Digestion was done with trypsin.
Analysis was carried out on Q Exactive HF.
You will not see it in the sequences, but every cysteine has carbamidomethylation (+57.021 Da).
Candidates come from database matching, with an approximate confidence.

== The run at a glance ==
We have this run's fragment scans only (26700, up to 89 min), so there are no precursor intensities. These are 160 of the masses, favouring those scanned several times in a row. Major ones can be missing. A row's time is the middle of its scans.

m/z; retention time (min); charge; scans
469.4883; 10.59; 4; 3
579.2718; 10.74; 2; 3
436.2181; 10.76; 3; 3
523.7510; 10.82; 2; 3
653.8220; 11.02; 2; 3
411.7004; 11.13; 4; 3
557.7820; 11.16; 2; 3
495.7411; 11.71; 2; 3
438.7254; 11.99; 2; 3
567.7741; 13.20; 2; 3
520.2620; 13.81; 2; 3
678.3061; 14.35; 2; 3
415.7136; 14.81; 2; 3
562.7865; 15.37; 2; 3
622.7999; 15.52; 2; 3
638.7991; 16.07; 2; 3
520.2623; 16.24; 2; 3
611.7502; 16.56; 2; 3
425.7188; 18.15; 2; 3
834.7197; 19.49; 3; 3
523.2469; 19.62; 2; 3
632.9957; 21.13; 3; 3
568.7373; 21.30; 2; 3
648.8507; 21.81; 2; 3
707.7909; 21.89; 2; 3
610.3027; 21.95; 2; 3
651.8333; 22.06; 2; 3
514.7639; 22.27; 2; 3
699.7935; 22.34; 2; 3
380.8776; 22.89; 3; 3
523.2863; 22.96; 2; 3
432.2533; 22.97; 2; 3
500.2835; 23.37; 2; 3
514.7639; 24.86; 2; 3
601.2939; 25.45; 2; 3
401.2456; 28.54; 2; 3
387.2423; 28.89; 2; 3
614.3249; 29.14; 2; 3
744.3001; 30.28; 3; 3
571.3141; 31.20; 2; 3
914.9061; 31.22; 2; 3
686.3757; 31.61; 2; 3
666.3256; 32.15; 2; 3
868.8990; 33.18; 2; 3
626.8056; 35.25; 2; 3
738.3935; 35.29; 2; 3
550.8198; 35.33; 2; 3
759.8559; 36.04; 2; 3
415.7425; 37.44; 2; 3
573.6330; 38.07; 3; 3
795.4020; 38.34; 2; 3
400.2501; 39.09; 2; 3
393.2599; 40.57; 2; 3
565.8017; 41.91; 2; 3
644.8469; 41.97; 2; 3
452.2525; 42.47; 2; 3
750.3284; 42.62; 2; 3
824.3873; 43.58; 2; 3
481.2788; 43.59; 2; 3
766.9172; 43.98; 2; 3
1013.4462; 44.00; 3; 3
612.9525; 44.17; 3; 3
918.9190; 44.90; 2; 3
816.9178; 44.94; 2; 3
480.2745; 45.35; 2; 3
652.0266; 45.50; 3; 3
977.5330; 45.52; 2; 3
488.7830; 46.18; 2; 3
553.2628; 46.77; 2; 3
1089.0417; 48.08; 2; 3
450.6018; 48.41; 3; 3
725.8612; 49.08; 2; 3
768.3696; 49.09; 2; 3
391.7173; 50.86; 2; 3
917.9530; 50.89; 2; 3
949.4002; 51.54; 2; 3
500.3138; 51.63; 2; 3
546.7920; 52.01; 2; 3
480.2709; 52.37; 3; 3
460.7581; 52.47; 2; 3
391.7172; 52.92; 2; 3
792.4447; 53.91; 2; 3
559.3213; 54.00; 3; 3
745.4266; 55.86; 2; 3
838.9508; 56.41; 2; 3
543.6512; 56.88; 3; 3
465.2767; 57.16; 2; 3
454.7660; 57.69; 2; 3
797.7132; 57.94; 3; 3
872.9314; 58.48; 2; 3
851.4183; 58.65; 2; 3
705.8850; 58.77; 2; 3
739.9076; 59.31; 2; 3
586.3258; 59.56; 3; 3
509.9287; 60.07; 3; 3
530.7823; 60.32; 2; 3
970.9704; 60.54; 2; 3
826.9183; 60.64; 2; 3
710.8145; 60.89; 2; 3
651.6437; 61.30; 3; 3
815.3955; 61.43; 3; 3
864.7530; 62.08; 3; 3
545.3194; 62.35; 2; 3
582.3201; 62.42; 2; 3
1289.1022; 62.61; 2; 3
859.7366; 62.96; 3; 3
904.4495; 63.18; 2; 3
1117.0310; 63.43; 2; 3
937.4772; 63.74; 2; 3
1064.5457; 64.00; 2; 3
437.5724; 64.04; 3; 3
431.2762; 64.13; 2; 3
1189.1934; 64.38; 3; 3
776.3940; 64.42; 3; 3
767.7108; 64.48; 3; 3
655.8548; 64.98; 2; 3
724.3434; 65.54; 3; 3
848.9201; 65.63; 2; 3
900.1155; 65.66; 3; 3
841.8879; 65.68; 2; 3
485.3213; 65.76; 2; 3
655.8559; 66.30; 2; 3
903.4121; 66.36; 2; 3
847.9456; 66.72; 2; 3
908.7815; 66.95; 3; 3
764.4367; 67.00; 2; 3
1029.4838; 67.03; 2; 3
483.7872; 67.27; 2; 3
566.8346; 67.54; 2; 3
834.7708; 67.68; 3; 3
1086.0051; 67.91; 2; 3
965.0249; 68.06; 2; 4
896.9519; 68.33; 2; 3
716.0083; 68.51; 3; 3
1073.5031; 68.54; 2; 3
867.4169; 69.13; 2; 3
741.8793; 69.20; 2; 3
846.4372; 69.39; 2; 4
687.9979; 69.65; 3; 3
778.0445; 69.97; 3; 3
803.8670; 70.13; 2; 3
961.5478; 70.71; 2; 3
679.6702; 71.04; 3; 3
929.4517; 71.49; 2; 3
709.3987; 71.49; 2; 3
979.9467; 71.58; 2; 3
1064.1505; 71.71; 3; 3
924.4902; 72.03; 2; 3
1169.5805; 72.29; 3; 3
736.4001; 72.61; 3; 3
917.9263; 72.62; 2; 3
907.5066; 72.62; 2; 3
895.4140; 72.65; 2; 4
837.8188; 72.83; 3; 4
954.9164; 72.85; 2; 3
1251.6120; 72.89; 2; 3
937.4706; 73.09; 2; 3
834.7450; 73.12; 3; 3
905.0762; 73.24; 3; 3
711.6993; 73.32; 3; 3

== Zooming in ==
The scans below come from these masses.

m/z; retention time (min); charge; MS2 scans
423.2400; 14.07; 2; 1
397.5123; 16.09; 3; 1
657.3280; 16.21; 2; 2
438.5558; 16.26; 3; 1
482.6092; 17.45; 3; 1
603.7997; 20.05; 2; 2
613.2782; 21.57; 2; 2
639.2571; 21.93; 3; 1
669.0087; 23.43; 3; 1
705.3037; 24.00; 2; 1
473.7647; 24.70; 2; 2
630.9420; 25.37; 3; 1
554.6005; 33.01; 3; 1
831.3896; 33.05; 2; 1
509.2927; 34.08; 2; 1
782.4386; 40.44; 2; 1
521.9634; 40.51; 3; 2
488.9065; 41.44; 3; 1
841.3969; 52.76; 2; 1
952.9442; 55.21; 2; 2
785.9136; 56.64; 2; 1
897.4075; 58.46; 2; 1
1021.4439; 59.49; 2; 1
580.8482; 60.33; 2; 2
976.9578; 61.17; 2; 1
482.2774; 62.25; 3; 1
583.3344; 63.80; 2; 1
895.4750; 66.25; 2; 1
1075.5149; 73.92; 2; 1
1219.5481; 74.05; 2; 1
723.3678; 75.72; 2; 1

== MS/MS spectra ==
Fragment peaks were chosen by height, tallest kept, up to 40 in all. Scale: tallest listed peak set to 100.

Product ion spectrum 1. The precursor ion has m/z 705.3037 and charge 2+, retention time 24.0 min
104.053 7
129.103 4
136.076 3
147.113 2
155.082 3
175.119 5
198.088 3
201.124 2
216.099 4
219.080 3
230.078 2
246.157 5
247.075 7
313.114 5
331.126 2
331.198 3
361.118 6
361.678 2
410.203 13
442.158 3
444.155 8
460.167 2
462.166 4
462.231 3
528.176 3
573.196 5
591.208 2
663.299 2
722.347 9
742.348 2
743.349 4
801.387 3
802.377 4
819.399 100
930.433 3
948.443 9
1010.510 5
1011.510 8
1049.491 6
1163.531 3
Top hit: MDNTEPPYSEAR
Confidence in the match: secure
Peak identities:
104.053	immonium M
136.076	immonium Y
175.119	y1
198.088	internal NT-H2O
216.099	internal NT
219.080	a2
230.078	internal DN
246.157	y2
247.075	b2
313.114	internal DNT-H2O
331.126	internal DNT
361.118	b3
361.678	y6 2+
410.203	y7 2+
444.155	b4-H2O
460.167	internal DNTE
462.166	b4
462.231	y4
573.196	b5-H2O
591.208	b5
722.347	y6
801.387	y7-H2O
802.377	y7-NH3
819.399	y7
930.433	y8-H2O
948.443	y8
1049.491	y9
1163.531	y10

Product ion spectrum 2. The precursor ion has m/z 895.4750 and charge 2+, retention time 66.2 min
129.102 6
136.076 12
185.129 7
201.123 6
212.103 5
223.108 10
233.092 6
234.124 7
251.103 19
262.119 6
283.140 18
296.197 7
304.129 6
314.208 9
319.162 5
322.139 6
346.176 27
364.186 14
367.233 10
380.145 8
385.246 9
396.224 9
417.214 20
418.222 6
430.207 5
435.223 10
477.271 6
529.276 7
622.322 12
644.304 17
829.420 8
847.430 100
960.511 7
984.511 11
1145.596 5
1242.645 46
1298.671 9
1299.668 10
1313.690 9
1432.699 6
Top hit: YSILAPNAIPQGFVDGK
Confidence in the match: secure
Peak identities:
129.102	y1-H2O
136.076	immonium Y
185.129	internal LA
201.123	internal SI
212.103	internal PN
223.108	a2
233.092	b2-H2O
251.103	b2
283.140	internal APN
296.197	internal SIL-H2O
314.208	internal SIL
319.162	y3
346.176	b3-H2O
364.186	b3
385.246	internal SILA
396.224	internal LAPN
430.207	internal PQGF
477.271	b4
529.276	internal PQGFV
622.322	y6
644.304	internal PQGFVD
829.420	y8-H2O
847.430	y8
960.511	y9
1145.596	y11
1242.645	y12
1313.690	y13

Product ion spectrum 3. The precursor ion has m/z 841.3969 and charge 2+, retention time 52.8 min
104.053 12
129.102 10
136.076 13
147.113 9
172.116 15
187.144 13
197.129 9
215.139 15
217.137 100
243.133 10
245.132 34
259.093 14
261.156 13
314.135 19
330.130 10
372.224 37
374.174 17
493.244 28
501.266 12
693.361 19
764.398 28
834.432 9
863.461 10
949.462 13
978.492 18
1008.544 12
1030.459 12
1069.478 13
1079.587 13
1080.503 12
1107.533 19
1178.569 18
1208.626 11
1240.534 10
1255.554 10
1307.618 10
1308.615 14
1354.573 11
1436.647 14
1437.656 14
Top hit: MIEEAEDVASITMNK selected as M+1
Confidence in the match: secure
Peak identities:
104.053	immonium M
129.102	y1-H2O
147.113	y1
187.144	internal IT-CO
197.129	internal IT-H2O
215.139	internal IT
217.137	a2
243.133	internal IE
245.132	b2
259.093	internal EE
261.156	y2
330.130	internal EEA
374.174	b3
493.244	y4
693.361	y6
764.398	y7
863.461	y8
978.492	y9
1107.533	y10
1178.569	y11
1307.618	y12
1308.615	y12 M+1
1436.647	y13
1437.656	y13 M+1

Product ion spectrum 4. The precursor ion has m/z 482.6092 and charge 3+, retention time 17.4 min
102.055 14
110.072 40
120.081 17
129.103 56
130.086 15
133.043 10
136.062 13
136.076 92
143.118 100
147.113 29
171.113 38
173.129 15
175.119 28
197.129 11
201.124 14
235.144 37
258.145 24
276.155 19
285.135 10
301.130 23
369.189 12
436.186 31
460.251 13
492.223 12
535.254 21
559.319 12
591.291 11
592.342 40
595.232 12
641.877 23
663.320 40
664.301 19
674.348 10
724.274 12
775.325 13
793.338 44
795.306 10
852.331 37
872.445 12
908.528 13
Top hit: YVLRPAINKDEK
Confidence in the match: probable
Peak identities:
102.055	immonium E
129.103	y1-H2O
130.086	y1-NH3
136.076	immonium Y
147.113	y1
235.144	a2
258.145	y2-H2O
276.155	y2
592.342	y10 2+
641.877	y11 2+

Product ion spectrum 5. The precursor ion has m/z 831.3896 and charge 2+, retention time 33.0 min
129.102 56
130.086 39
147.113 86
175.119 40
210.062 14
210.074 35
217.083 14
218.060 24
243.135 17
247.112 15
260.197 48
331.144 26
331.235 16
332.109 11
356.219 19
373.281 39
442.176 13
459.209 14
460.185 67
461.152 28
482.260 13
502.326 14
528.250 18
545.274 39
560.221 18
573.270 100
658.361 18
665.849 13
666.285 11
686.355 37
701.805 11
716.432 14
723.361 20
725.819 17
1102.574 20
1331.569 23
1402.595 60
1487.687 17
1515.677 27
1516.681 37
Top hit: TDDEVVEREEEAIK
Confidence in the match: probable
Peak identities:
129.102	y1-H2O
130.086	y1-NH3
147.113	y1
217.083	b2
260.197	y2
331.235	y3
332.109	b3
461.152	b4
560.221	b5
665.849	y11 2+
666.285	b11 2+
701.805	b12 2+
723.361	y12 2+
1102.574	y9
1331.569	b11
1402.595	b12
1487.687	a13
1515.677	b13
1516.681	b13 M+1

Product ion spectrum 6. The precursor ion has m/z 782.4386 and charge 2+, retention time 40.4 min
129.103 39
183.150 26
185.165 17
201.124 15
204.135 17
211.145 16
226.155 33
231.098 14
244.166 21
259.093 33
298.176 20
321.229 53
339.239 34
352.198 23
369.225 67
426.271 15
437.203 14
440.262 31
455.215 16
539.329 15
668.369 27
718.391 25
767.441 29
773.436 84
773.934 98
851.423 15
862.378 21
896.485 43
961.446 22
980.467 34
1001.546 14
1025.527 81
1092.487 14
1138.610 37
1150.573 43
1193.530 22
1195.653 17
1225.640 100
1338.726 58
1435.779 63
Top hit: KPLSLEEVEVAPPR
Confidence in the match: secure
Peak identities:
183.150	internal PL-CO
201.124	internal LS
211.145	internal PL
226.155	b2
231.098	internal EE-CO
259.093	internal EE
298.176	internal PLS
321.229	b3-H2O
339.239	b3
352.198	y3-NH3
369.225	y3
426.271	b4
440.262	y4
539.329	y5
668.369	y6
718.391	y13 2+
767.441	y7
773.436	p-H2O 2+
773.934	p-NH3 2+
896.485	y8
1025.527	y9
1138.610	y10
1195.653	b11
1225.640	y11
1338.726	y12
1435.779	y13

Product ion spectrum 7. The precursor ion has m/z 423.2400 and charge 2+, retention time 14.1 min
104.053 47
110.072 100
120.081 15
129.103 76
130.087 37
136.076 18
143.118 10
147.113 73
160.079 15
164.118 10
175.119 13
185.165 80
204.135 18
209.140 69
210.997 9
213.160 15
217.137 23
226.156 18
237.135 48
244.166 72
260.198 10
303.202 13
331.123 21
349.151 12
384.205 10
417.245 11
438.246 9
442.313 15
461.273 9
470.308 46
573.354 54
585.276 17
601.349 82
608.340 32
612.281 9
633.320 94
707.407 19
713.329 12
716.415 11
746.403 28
Top hit: HVFSNLK selected as M+1
Confidence in the match: uncertain
Alternative assignments: HVFSNIK selected as M+1 (uncertain)
The sequence fits with Ile and with Leu.
Peak identities, taking the likeliest candidate:
110.072	immonium H
120.081	immonium F
129.103	y1-H2O
130.087	y1-NH3
147.113	y1
209.140	a2
237.135	b2
260.198	y2
349.151	internal FSN
384.205	b3
461.273	y4
585.276	b5
608.340	y5
707.407	y6

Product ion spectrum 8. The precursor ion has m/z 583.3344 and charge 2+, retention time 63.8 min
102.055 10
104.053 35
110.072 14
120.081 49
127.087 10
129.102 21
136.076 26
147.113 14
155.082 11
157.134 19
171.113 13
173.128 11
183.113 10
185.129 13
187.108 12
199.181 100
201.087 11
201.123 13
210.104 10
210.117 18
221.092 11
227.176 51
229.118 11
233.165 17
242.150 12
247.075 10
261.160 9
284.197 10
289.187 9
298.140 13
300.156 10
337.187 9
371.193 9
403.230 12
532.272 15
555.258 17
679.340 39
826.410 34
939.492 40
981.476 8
Top hit: LILFFENAAK
Confidence in the match: secure
Peak identities:
102.055	immonium E
120.081	immonium F
129.102	y1-H2O
147.113	y1
199.181	a2
201.123	y2-NH3
227.176	b2
233.165	internal LF-CO
261.160	internal LF
289.187	y3
403.230	y4
532.272	y5
679.340	y6
826.410	y7
939.492	y8

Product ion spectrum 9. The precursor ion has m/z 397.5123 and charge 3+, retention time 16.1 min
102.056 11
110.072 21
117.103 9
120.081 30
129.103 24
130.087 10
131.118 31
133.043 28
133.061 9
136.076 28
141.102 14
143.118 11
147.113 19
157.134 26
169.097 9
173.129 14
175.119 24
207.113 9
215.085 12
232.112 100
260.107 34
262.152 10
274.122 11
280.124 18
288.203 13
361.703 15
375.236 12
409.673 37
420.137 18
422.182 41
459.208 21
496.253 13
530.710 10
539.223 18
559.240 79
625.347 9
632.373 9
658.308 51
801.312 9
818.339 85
Top hit: LCVCVHCSR
Confidence in the match: secure
Peak identities:
110.072	immonium H
133.043	immonium C(cam)
175.119	y1
232.112	internal CV-CO
260.107	internal CV
262.152	y2
274.122	b2
280.124	y4 2+
409.673	y6 2+
420.137	internal CVC
422.182	y3
459.208	y7 2+
530.710	y8-NH3 2+
539.223	y8 2+
559.240	y4
658.308	y5
801.312	y6-NH3
818.339	y6

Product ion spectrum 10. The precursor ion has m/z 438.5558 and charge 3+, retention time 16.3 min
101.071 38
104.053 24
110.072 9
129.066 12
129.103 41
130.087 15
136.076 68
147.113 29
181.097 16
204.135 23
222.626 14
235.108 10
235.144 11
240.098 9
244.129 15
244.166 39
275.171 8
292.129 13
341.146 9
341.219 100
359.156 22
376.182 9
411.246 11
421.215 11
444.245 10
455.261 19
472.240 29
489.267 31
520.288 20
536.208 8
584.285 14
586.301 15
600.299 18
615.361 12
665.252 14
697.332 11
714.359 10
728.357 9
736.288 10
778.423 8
Top hit: KDDIQQMNPPK
Confidence in the match: favoured
Alternative assignments: KDDLQQMNPPK (outside chance)
The sequence fits with Ile and with Leu.
Peak identities, taking the likeliest candidate:
101.071	immonium Q
104.053	immonium M
129.103	y1-H2O
130.087	y1-NH3
147.113	y1
244.129	b2
244.166	y2
341.146	b3-H2O
341.219	y3
359.156	b3
444.245	a4
455.261	y4
472.240	b4
586.301	y5
600.299	b5
697.332	y6-NH3
714.359	y6
728.357	b6

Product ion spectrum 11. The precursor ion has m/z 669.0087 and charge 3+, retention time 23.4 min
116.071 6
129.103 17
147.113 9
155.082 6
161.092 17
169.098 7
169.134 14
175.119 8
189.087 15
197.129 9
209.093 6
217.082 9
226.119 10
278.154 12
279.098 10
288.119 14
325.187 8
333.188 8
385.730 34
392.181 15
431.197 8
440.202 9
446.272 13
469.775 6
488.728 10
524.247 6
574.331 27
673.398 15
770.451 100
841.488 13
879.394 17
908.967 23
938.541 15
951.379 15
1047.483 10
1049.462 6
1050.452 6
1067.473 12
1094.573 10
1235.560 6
Top hit: TSPPTHGSSGTGPAPVQISAR
Confidence in the match: probable
Peak identities:
155.082	internal GP
161.092	a2
169.098	internal PA
169.134	internal PV-CO
175.119	y1
189.087	b2
197.129	internal PV
226.119	internal GPA
325.187	internal PVQ
333.188	y3
385.730	y7 2+
446.272	y4
469.775	y9 2+
574.331	y5
673.398	y6
770.451	y7
841.488	y8
908.967	y19 2+
938.541	y9
1049.462	b12-H2O
1067.473	b12
1235.560	b14

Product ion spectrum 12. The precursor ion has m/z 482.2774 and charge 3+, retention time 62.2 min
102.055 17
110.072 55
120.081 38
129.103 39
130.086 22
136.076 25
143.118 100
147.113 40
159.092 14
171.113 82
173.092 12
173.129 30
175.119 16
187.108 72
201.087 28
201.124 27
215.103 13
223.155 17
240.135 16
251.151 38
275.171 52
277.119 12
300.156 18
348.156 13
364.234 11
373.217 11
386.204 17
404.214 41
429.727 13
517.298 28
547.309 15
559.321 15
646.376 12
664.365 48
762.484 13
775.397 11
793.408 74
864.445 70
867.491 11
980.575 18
Top hit: DVLHLLDEHLLK
Confidence in the match: probable
Peak identities:
102.055	immonium E
110.072	immonium H
129.103	y1-H2O
130.086	y1-NH3
147.113	y1
187.108	a2
215.103	b2
364.234	internal LHL
373.217	y9 3+
559.321	y9 2+
867.491	y7
980.575	y8

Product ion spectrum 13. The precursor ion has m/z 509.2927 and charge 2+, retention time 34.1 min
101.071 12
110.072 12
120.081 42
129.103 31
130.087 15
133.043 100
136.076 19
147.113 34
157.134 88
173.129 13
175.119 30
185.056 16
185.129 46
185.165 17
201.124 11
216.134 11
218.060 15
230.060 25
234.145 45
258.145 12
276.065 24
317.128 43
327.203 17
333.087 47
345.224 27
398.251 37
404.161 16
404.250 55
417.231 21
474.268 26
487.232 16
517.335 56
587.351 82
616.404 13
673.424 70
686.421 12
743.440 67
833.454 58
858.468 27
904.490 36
Top hit: LACGVIGISK
Confidence in the match: secure
Peak identities:
129.103	y1-H2O
130.087	y1-NH3
133.043	immonium C(cam)
147.113	y1
157.134	a2
173.129	internal IS-CO
185.129	b2
201.124	internal IS
216.134	y2-H2O
218.060	internal CG
234.145	y2
258.145	internal GIS
317.128	internal CGV
327.203	internal GVIG
404.250	y4
417.231	y8 2+
517.335	y5
616.404	y6
673.424	y7
833.454	y8
904.490	y9

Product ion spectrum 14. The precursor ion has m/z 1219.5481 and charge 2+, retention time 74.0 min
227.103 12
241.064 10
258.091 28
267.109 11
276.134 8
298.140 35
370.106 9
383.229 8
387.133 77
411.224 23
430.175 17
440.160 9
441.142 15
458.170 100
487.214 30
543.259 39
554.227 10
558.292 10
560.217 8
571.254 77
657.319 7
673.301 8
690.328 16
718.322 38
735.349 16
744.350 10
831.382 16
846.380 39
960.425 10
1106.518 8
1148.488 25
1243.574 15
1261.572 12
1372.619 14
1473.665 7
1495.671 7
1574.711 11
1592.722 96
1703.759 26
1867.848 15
Top hit: CPEAM[Oxidation]LQPSFLGMESSGLHETT
Confidence in the match: uncertain
Alternative assignments: CPEALM[Oxidation]QPSFLGMESSGLHETT (uncertain)
Two adjacent residues could be the other way round.
Peak identities, taking the likeliest candidate:
227.103	internal PE
258.091	b2
267.109	internal HE
298.140	internal PEA
387.133	b3
430.175	a4
440.160	b4-H2O
458.170	b4
487.214	y4
657.319	y6
744.350	y7
831.382	y8
960.425	y9
1148.488	y11
1261.572	y12
1495.671	y14
1574.711	y15-H2O
1592.722	y15
1703.759	y16-NH3

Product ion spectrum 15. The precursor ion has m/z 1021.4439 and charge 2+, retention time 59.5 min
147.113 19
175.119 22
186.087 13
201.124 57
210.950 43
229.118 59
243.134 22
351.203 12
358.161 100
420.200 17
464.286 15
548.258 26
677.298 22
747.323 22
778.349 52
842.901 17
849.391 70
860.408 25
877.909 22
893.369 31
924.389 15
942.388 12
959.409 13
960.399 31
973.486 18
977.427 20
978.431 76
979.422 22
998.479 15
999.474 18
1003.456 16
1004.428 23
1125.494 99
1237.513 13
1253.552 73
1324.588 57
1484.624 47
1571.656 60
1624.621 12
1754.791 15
Top hit: DLELSCAQFEATEQNMR
Confidence in the match: probable
Peak identities:
175.119	y1
201.124	a2
229.118	b2
243.134	internal LE
358.161	b3
420.200	y3
548.258	y4
677.298	y5
778.349	y6
849.391	y7
978.431	y8
1125.494	y9
1253.552	y10
1324.588	y11
1484.624	y12
1571.656	y13

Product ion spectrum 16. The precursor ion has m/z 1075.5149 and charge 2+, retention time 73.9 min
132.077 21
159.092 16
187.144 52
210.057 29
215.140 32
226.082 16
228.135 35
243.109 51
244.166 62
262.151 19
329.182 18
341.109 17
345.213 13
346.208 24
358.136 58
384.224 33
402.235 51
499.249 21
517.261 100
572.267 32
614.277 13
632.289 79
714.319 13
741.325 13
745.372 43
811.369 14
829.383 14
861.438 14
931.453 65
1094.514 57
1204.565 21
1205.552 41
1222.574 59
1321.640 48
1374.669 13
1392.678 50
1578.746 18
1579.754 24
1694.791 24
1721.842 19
Top hit: TLNQDWAVQYWIDN[Deamidated]GTPK
Confidence in the match: secure
Peak identities:
159.092	immonium W
187.144	a2
215.140	b2
228.135	internal LN
243.109	internal NQ
244.166	y2
329.182	b3
345.213	y3
358.136	internal NQD
384.224	y4-H2O
402.235	y4
499.249	y5-H2O
517.261	y5
572.267	b5
614.277	y6-H2O
632.289	y6
741.325	b6-NH3
745.372	y7
811.369	b7-H2O
829.383	b7
931.453	y8
1094.514	y9
1204.565	y10-H2O
1205.552	y10-NH3
1222.574	y10
1321.640	y11
1374.669	y12-H2O
1392.678	y12
1578.746	y13
1579.754	y13 M+1

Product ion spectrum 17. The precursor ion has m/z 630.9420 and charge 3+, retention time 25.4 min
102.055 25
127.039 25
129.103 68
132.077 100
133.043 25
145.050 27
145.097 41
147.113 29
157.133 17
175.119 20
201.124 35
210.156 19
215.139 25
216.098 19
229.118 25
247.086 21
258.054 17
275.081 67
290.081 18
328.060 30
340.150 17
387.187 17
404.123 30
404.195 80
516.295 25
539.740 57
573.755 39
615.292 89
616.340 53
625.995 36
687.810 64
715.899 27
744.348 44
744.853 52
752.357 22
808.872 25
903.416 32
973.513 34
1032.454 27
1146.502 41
Top hit: NCEIDINECKPNPCK
Confidence in the match: secure
Peak identities:
102.055	immonium E
129.103	y1-H2O
133.043	immonium C(cam)
147.113	y1
201.124	internal ID-CO
229.118	internal ID
247.086	a2
258.054	b2-NH3
275.081	b2
290.081	internal CE
404.123	b3
404.195	y3
573.755	y9 2+
615.292	y5
687.810	y11 2+
744.348	y12 2+
744.853	y12 2+ M+1
808.872	y13 2+
903.416	y7
1032.454	y8
1146.502	y9

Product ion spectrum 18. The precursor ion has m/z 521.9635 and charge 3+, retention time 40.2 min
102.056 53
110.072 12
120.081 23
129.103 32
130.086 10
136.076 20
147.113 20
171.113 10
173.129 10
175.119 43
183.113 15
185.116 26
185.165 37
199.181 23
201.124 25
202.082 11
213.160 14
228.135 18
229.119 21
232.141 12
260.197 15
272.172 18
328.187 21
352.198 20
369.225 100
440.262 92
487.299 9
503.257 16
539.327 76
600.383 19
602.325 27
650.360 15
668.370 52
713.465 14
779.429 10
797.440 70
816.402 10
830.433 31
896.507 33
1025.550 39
Same neutral mass as scan 6, at another charge and at about the same time. The peaks in common include that scan's y3, y4, y5 and y6.
Top hit: KPLSLEEVEVAPPR
Confidence in the match: secure
Peak identities:
102.056	immonium E
171.113	internal VA
173.129	internal LS-CO
175.119	y1
183.113	internal LS-H2O
185.116	y3 2+
201.124	internal LS
229.119	internal EV
272.172	y2
328.187	internal VEV
352.198	y3-NH3
369.225	y3
440.262	y4
539.327	y5
650.360	y6-H2O
668.370	y6
779.429	b7-H2O
797.440	b7
896.507	b8
1025.550	b9

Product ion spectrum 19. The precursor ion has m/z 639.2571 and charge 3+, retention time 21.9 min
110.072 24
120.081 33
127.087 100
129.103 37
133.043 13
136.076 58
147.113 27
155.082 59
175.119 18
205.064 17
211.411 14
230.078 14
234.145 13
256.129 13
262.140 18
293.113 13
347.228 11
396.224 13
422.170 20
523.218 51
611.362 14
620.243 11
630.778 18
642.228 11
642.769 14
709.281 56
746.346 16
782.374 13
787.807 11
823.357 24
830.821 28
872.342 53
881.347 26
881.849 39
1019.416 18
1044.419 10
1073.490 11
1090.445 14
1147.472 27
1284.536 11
Top hit: GPTSCEHGAFYADTCDK
Confidence in the match: secure
Peak identities:
110.072	immonium H
120.081	immonium F
127.087	a2
129.103	y1-H2O
133.043	immonium C(cam)
136.076	immonium Y
147.113	y1
155.082	b2
256.129	b3
262.140	y2
422.170	y3
523.218	y4
642.769	y11 2+
709.281	y6
830.821	y14 2+
872.342	y7
881.347	y15 2+
881.849	y15 2+ M+1
1019.416	y8
1044.419	b10
1090.445	y9
1147.472	y10
1284.536	y11

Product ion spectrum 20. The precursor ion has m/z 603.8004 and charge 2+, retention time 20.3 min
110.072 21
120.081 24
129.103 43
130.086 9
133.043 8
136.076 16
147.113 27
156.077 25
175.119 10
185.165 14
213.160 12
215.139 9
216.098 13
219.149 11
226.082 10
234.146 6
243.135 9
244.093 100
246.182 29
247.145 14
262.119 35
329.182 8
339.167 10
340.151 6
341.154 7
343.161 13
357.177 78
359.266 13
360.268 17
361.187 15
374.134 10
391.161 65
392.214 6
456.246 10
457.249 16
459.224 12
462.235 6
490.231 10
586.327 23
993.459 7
Top hit: KYGTTLCNLH
Confidence in the match: uncertain
Peak identities:
110.072	immonium H
133.043	immonium C(cam)
136.076	immonium Y
156.077	y1

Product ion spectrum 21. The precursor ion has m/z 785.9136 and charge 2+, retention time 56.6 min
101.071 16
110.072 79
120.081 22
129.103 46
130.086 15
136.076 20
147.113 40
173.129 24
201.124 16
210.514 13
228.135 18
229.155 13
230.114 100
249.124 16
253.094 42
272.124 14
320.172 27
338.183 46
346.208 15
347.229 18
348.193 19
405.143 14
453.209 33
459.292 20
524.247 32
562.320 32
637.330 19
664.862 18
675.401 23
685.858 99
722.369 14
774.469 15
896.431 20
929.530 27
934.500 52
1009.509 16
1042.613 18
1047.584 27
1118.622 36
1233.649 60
Top hit: SLHDALCVLSQTVK
Confidence in the match: secure
Peak identities:
101.071	immonium Q
110.072	immonium H
129.103	y1-H2O
130.086	y1-NH3
147.113	y1
173.129	a2
201.124	b2
229.155	y2-NH3
230.114	internal QT
253.094	internal HD
320.172	b3-H2O
338.183	b3
347.229	y3
453.209	b4
524.247	b5
562.320	y5
637.330	b6
675.401	y6
685.858	y12 2+
774.469	y7
896.431	b8
934.500	y8
1009.509	b9
1047.584	y9
1118.622	y10
1233.649	y11

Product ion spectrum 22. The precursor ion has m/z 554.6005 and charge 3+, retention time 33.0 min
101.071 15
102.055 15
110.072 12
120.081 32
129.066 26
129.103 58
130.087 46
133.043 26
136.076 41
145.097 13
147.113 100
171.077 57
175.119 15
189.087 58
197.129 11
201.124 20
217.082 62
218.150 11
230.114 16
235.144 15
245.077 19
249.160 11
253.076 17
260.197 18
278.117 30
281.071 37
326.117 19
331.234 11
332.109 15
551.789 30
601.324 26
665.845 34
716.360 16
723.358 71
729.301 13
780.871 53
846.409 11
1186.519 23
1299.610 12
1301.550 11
Same neutral mass as scan 5, at another charge and at about the same time. Shared peaks include scan 5's b2, b3, y1, y2, y3, y11 2+ and y12 2+.
Top hit: TDDEVVEREEEAIK
Confidence in the match: secure
Peak identities:
102.055	immonium E
129.103	y1-H2O
130.087	y1-NH3
147.113	y1
189.087	a2
217.082	b2
245.077	internal DE
260.197	y2
331.234	y3
332.109	b3
551.789	y9 2+
601.324	y10 2+
665.845	y11 2+
723.358	y12 2+
780.871	y13 2+

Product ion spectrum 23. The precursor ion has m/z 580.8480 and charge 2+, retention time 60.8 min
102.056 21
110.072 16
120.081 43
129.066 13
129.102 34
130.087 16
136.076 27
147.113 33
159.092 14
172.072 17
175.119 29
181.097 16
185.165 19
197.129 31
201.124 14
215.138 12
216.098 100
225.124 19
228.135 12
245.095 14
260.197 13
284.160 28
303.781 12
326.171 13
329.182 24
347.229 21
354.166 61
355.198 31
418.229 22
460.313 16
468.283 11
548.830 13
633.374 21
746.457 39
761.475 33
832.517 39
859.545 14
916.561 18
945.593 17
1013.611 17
Top hit: TNLASTLLSLK
Confidence in the match: secure
Peak identities:
129.102	y1-H2O
130.087	y1-NH3
147.113	y1
216.098	b2
260.197	y2
329.182	b3
347.229	y3
460.313	y4
761.475	y7
832.517	y8
945.593	y9

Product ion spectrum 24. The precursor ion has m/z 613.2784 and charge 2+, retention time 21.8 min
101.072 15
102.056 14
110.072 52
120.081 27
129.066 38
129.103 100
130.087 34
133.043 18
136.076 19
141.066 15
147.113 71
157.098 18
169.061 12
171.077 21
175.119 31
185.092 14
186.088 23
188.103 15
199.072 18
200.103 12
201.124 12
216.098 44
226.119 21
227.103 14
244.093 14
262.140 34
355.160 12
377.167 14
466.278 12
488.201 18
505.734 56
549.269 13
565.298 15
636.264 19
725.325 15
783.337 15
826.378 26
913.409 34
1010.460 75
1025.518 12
Top hit: TNPSTCGFVDK
Confidence in the match: secure
Peak identities:
120.081	immonium F
129.103	y1-H2O
130.087	y1-NH3
133.043	immonium C(cam)
147.113	y1
157.098	internal PS-CO
185.092	internal PS
188.103	a2
199.072	b2-NH3
216.098	b2
262.140	y2
505.734	y9 2+
565.298	y5
725.325	y6
826.378	y7
913.409	y8
1010.460	y9

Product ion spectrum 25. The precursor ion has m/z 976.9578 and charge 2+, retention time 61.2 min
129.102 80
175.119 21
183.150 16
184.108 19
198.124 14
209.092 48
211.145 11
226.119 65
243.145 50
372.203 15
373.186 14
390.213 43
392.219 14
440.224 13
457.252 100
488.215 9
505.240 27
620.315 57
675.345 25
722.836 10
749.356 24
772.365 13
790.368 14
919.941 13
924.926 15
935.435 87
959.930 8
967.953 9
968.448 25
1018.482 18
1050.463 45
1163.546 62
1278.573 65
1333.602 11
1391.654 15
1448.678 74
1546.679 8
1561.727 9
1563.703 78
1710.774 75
Top hit: NKFDGLDLDWEYPANR
Confidence in the match: secure
Peak identities:
175.119	y1
226.119	b2-NH3
243.145	b2
372.203	b3-H2O
373.186	b3-NH3
390.213	b3
440.224	y4-NH3
457.252	y4
488.215	b4-NH3
505.240	b4
620.315	y5
675.345	b6
749.356	y6
772.365	b7-H2O
790.368	b7
919.941	y15 2+
935.435	y7
967.953	p-H2O 2+
968.448	p-NH3 2+
1018.482	b9
1050.463	y8
1163.546	y9
1278.573	y10
1333.602	b11
1391.654	y11
1448.678	y12
1546.679	y13-NH3
1563.703	y13
1710.774	y14

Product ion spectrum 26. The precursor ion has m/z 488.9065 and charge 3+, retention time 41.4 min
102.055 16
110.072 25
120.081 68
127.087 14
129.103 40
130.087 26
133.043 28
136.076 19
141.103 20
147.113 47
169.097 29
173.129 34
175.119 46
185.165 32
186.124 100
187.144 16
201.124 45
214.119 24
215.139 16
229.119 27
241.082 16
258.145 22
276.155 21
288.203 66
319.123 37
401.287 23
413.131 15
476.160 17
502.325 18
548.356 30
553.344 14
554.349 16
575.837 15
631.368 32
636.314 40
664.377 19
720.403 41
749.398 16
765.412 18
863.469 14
Top hit: NVNVQNFHMSFK
Confidence in the match: uncertain
Peak identities:
110.072	immonium H
120.081	immonium F
129.103	y1-H2O
130.087	y1-NH3
147.113	y1
186.124	a2
214.119	b2

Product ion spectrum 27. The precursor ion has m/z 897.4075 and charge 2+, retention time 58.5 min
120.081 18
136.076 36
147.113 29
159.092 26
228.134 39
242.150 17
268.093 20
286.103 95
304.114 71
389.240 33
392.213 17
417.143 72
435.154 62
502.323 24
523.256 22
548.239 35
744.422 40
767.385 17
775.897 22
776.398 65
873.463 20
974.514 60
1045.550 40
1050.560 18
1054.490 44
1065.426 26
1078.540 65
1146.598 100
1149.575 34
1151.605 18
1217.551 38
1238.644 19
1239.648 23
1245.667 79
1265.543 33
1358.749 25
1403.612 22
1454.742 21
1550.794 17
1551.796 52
Top hit: LNYGEYGTELMMGSTK
Confidence in the match: secure
Peak identities:
136.076	immonium Y
147.113	y1
228.134	b2
392.213	y4
523.256	y5
767.385	y7
1054.490	y10
1217.551	y11
1403.612	y13

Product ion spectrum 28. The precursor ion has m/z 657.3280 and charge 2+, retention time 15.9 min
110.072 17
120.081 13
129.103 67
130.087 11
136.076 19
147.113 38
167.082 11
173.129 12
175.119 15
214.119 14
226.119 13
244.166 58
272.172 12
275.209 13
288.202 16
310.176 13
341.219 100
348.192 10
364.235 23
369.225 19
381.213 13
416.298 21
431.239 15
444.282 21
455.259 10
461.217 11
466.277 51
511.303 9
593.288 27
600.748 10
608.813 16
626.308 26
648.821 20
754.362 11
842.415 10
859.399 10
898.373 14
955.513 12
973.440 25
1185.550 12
Top hit: KDDIQQMNPPK
Confidence in the match: favoured
Alternative assignments: KDDLQQMNPPK (outside chance)
The sequence fits with Ile and with Leu.
Peak identities, taking the likeliest candidate:
129.103	y1-H2O
130.087	y1-NH3
147.113	y1
226.119	b2-H2O
244.166	y2
341.219	y3
455.259	y4
593.288	y10 2+
648.821	p-NH3 2+
842.415	y7
859.399	b7
955.513	y8
973.440	b8
1185.550	y10

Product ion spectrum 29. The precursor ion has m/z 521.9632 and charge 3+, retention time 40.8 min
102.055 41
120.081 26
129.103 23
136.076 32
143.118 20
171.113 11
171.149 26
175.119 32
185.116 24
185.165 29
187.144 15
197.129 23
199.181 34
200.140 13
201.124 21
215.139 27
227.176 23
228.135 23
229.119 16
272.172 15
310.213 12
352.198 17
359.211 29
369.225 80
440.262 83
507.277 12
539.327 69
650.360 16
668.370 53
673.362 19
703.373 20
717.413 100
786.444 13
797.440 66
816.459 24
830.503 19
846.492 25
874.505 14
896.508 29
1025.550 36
The same precursor as scan 18. Recurring here: that scan's b9, y1, y2, y3, y3 2+, y4, y5 and y6.
Top hit: KPLSLEEVEVAPPR
Confidence in the match: secure
Peak identities:
102.055	immonium E
143.118	internal VA-CO
171.113	internal VA
175.119	y1
185.116	y3 2+
201.124	internal LS
229.119	internal EV
272.172	y2
352.198	y3-NH3
369.225	y3
440.262	y4
539.327	y5
650.360	y6-H2O
668.370	y6
797.440	b7
896.508	b8
1025.550	b9

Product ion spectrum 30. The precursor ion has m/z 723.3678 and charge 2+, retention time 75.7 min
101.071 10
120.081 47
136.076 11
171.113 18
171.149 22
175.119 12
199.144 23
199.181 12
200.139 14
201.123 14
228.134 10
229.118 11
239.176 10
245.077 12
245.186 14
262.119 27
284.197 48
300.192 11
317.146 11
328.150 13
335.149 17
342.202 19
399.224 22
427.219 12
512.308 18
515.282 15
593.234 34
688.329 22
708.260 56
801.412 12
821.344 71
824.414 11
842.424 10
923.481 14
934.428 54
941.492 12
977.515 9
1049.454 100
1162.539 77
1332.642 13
Top hit: LGILDLLDEECR
Confidence in the match: secure
Peak identities:
171.113	b2
175.119	y1
201.123	internal LD-CO
229.118	internal LD
245.077	internal DE
284.197	b3
335.149	y2
342.202	internal ILD
399.224	internal GILD
512.308	b5
593.234	y4
708.260	y5
821.344	y6
934.428	y7
1049.454	y8
1162.539	y9
1332.642	y11

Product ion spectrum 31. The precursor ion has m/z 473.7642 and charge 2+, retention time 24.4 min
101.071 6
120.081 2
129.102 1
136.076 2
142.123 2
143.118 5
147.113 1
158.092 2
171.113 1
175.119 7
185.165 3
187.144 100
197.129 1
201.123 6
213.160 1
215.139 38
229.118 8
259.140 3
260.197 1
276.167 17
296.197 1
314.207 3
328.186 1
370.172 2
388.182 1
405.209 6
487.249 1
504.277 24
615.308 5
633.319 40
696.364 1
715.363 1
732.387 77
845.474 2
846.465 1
Top hit: TLVEVETR
Confidence in the match: secure
Peak identities:
158.092	y1-NH3
175.119	y1
185.165	internal LV-CO
187.144	a2
197.129	b2-H2O
201.123	internal VE-CO
213.160	internal LV
215.139	b2
229.118	internal VE
259.140	y2-NH3
276.167	y2
296.197	b3-H2O
314.207	b3
328.186	internal VEV
388.182	y3-NH3
405.209	y3
487.249	y4-NH3
504.277	y4
615.308	y5-H2O
633.319	y5
715.363	y6-NH3
732.387	y6
845.474	y7

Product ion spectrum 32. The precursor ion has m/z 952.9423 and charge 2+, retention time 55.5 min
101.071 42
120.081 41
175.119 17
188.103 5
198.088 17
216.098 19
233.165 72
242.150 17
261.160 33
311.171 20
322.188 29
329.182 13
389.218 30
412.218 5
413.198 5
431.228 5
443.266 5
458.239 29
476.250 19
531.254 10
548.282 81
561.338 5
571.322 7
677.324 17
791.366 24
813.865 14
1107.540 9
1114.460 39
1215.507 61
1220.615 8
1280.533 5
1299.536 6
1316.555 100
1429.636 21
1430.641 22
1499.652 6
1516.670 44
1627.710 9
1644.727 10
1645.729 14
Top hit: FIQSLTTCYNEPEFR
Confidence in the match: secure
Peak identities:
101.071	immonium Q
120.081	immonium F
175.119	y1
188.103	internal QS-CO
198.088	internal QS-H2O
216.098	internal QS
233.165	a2
242.150	internal IQ
261.160	b2
311.171	internal IQS-H2O
322.188	y2
329.182	internal IQS
389.218	b3
458.239	b4-H2O
476.250	b4
531.254	y4-NH3
548.282	y4
571.322	b5-H2O
677.324	y5
791.366	y6
813.865	y13-H2O 2+
1114.460	y8
1215.507	y9
1299.536	y10-NH3
1316.555	y10
1429.636	y11
1430.641	y11 M+1
1499.652	y12-NH3
1516.670	y12
1627.710	y13-NH3
1644.727	y13
1645.729	y13 M+1

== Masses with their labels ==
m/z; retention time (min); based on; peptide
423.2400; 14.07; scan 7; HVFSNLK selected as M+1 (I or L uncertain)
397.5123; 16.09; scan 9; LCVCVHCSR
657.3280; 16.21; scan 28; KDDIQQMNPPK (I or L uncertain)
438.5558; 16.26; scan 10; KDDIQQMNPPK (I or L uncertain)
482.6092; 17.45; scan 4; YVLRPAINKDEK
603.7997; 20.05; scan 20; KYGTTLCNLH (uncertain)
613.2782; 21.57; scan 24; TNPSTCGFVDK
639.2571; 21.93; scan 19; GPTSCEHGAFYADTCDK
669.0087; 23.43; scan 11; TSPPTHGSSGTGPAPVQISAR
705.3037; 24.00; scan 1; MDNTEPPYSEAR
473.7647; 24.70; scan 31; TLVEVETR
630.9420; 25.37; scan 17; NCEIDINECKPNPCK
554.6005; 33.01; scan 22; TDDEVVEREEEAIK
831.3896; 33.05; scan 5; TDDEVVEREEEAIK
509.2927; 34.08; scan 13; LACGVIGISK
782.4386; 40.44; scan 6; KPLSLEEVEVAPPR
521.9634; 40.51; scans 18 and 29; KPLSLEEVEVAPPR
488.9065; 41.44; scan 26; NVNVQNFHMSFK (uncertain)
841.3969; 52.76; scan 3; MIEEAEDVASITMNK selected as M+1
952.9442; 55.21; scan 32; FIQSLTTCYNEPEFR
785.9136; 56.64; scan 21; SLHDALCVLSQTVK
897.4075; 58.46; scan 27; LNYGEYGTELMMGSTK
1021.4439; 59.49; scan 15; DLELSCAQFEATEQNMR
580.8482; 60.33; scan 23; TNLASTLLSLK
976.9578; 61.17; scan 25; NKFDGLDLDWEYPANR
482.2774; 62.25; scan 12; DVLHLLDEHLLK
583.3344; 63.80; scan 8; LILFFENAAK
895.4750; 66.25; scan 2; YSILAPNAIPQGFVDGK
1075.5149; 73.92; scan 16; TLNQDWAVQYWIDN[Deamidated]GTPK
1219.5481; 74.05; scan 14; CPEAM[Oxidation]LQPSFLGMESSGLHETT (uncertain)
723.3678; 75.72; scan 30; LGILDLLDEECR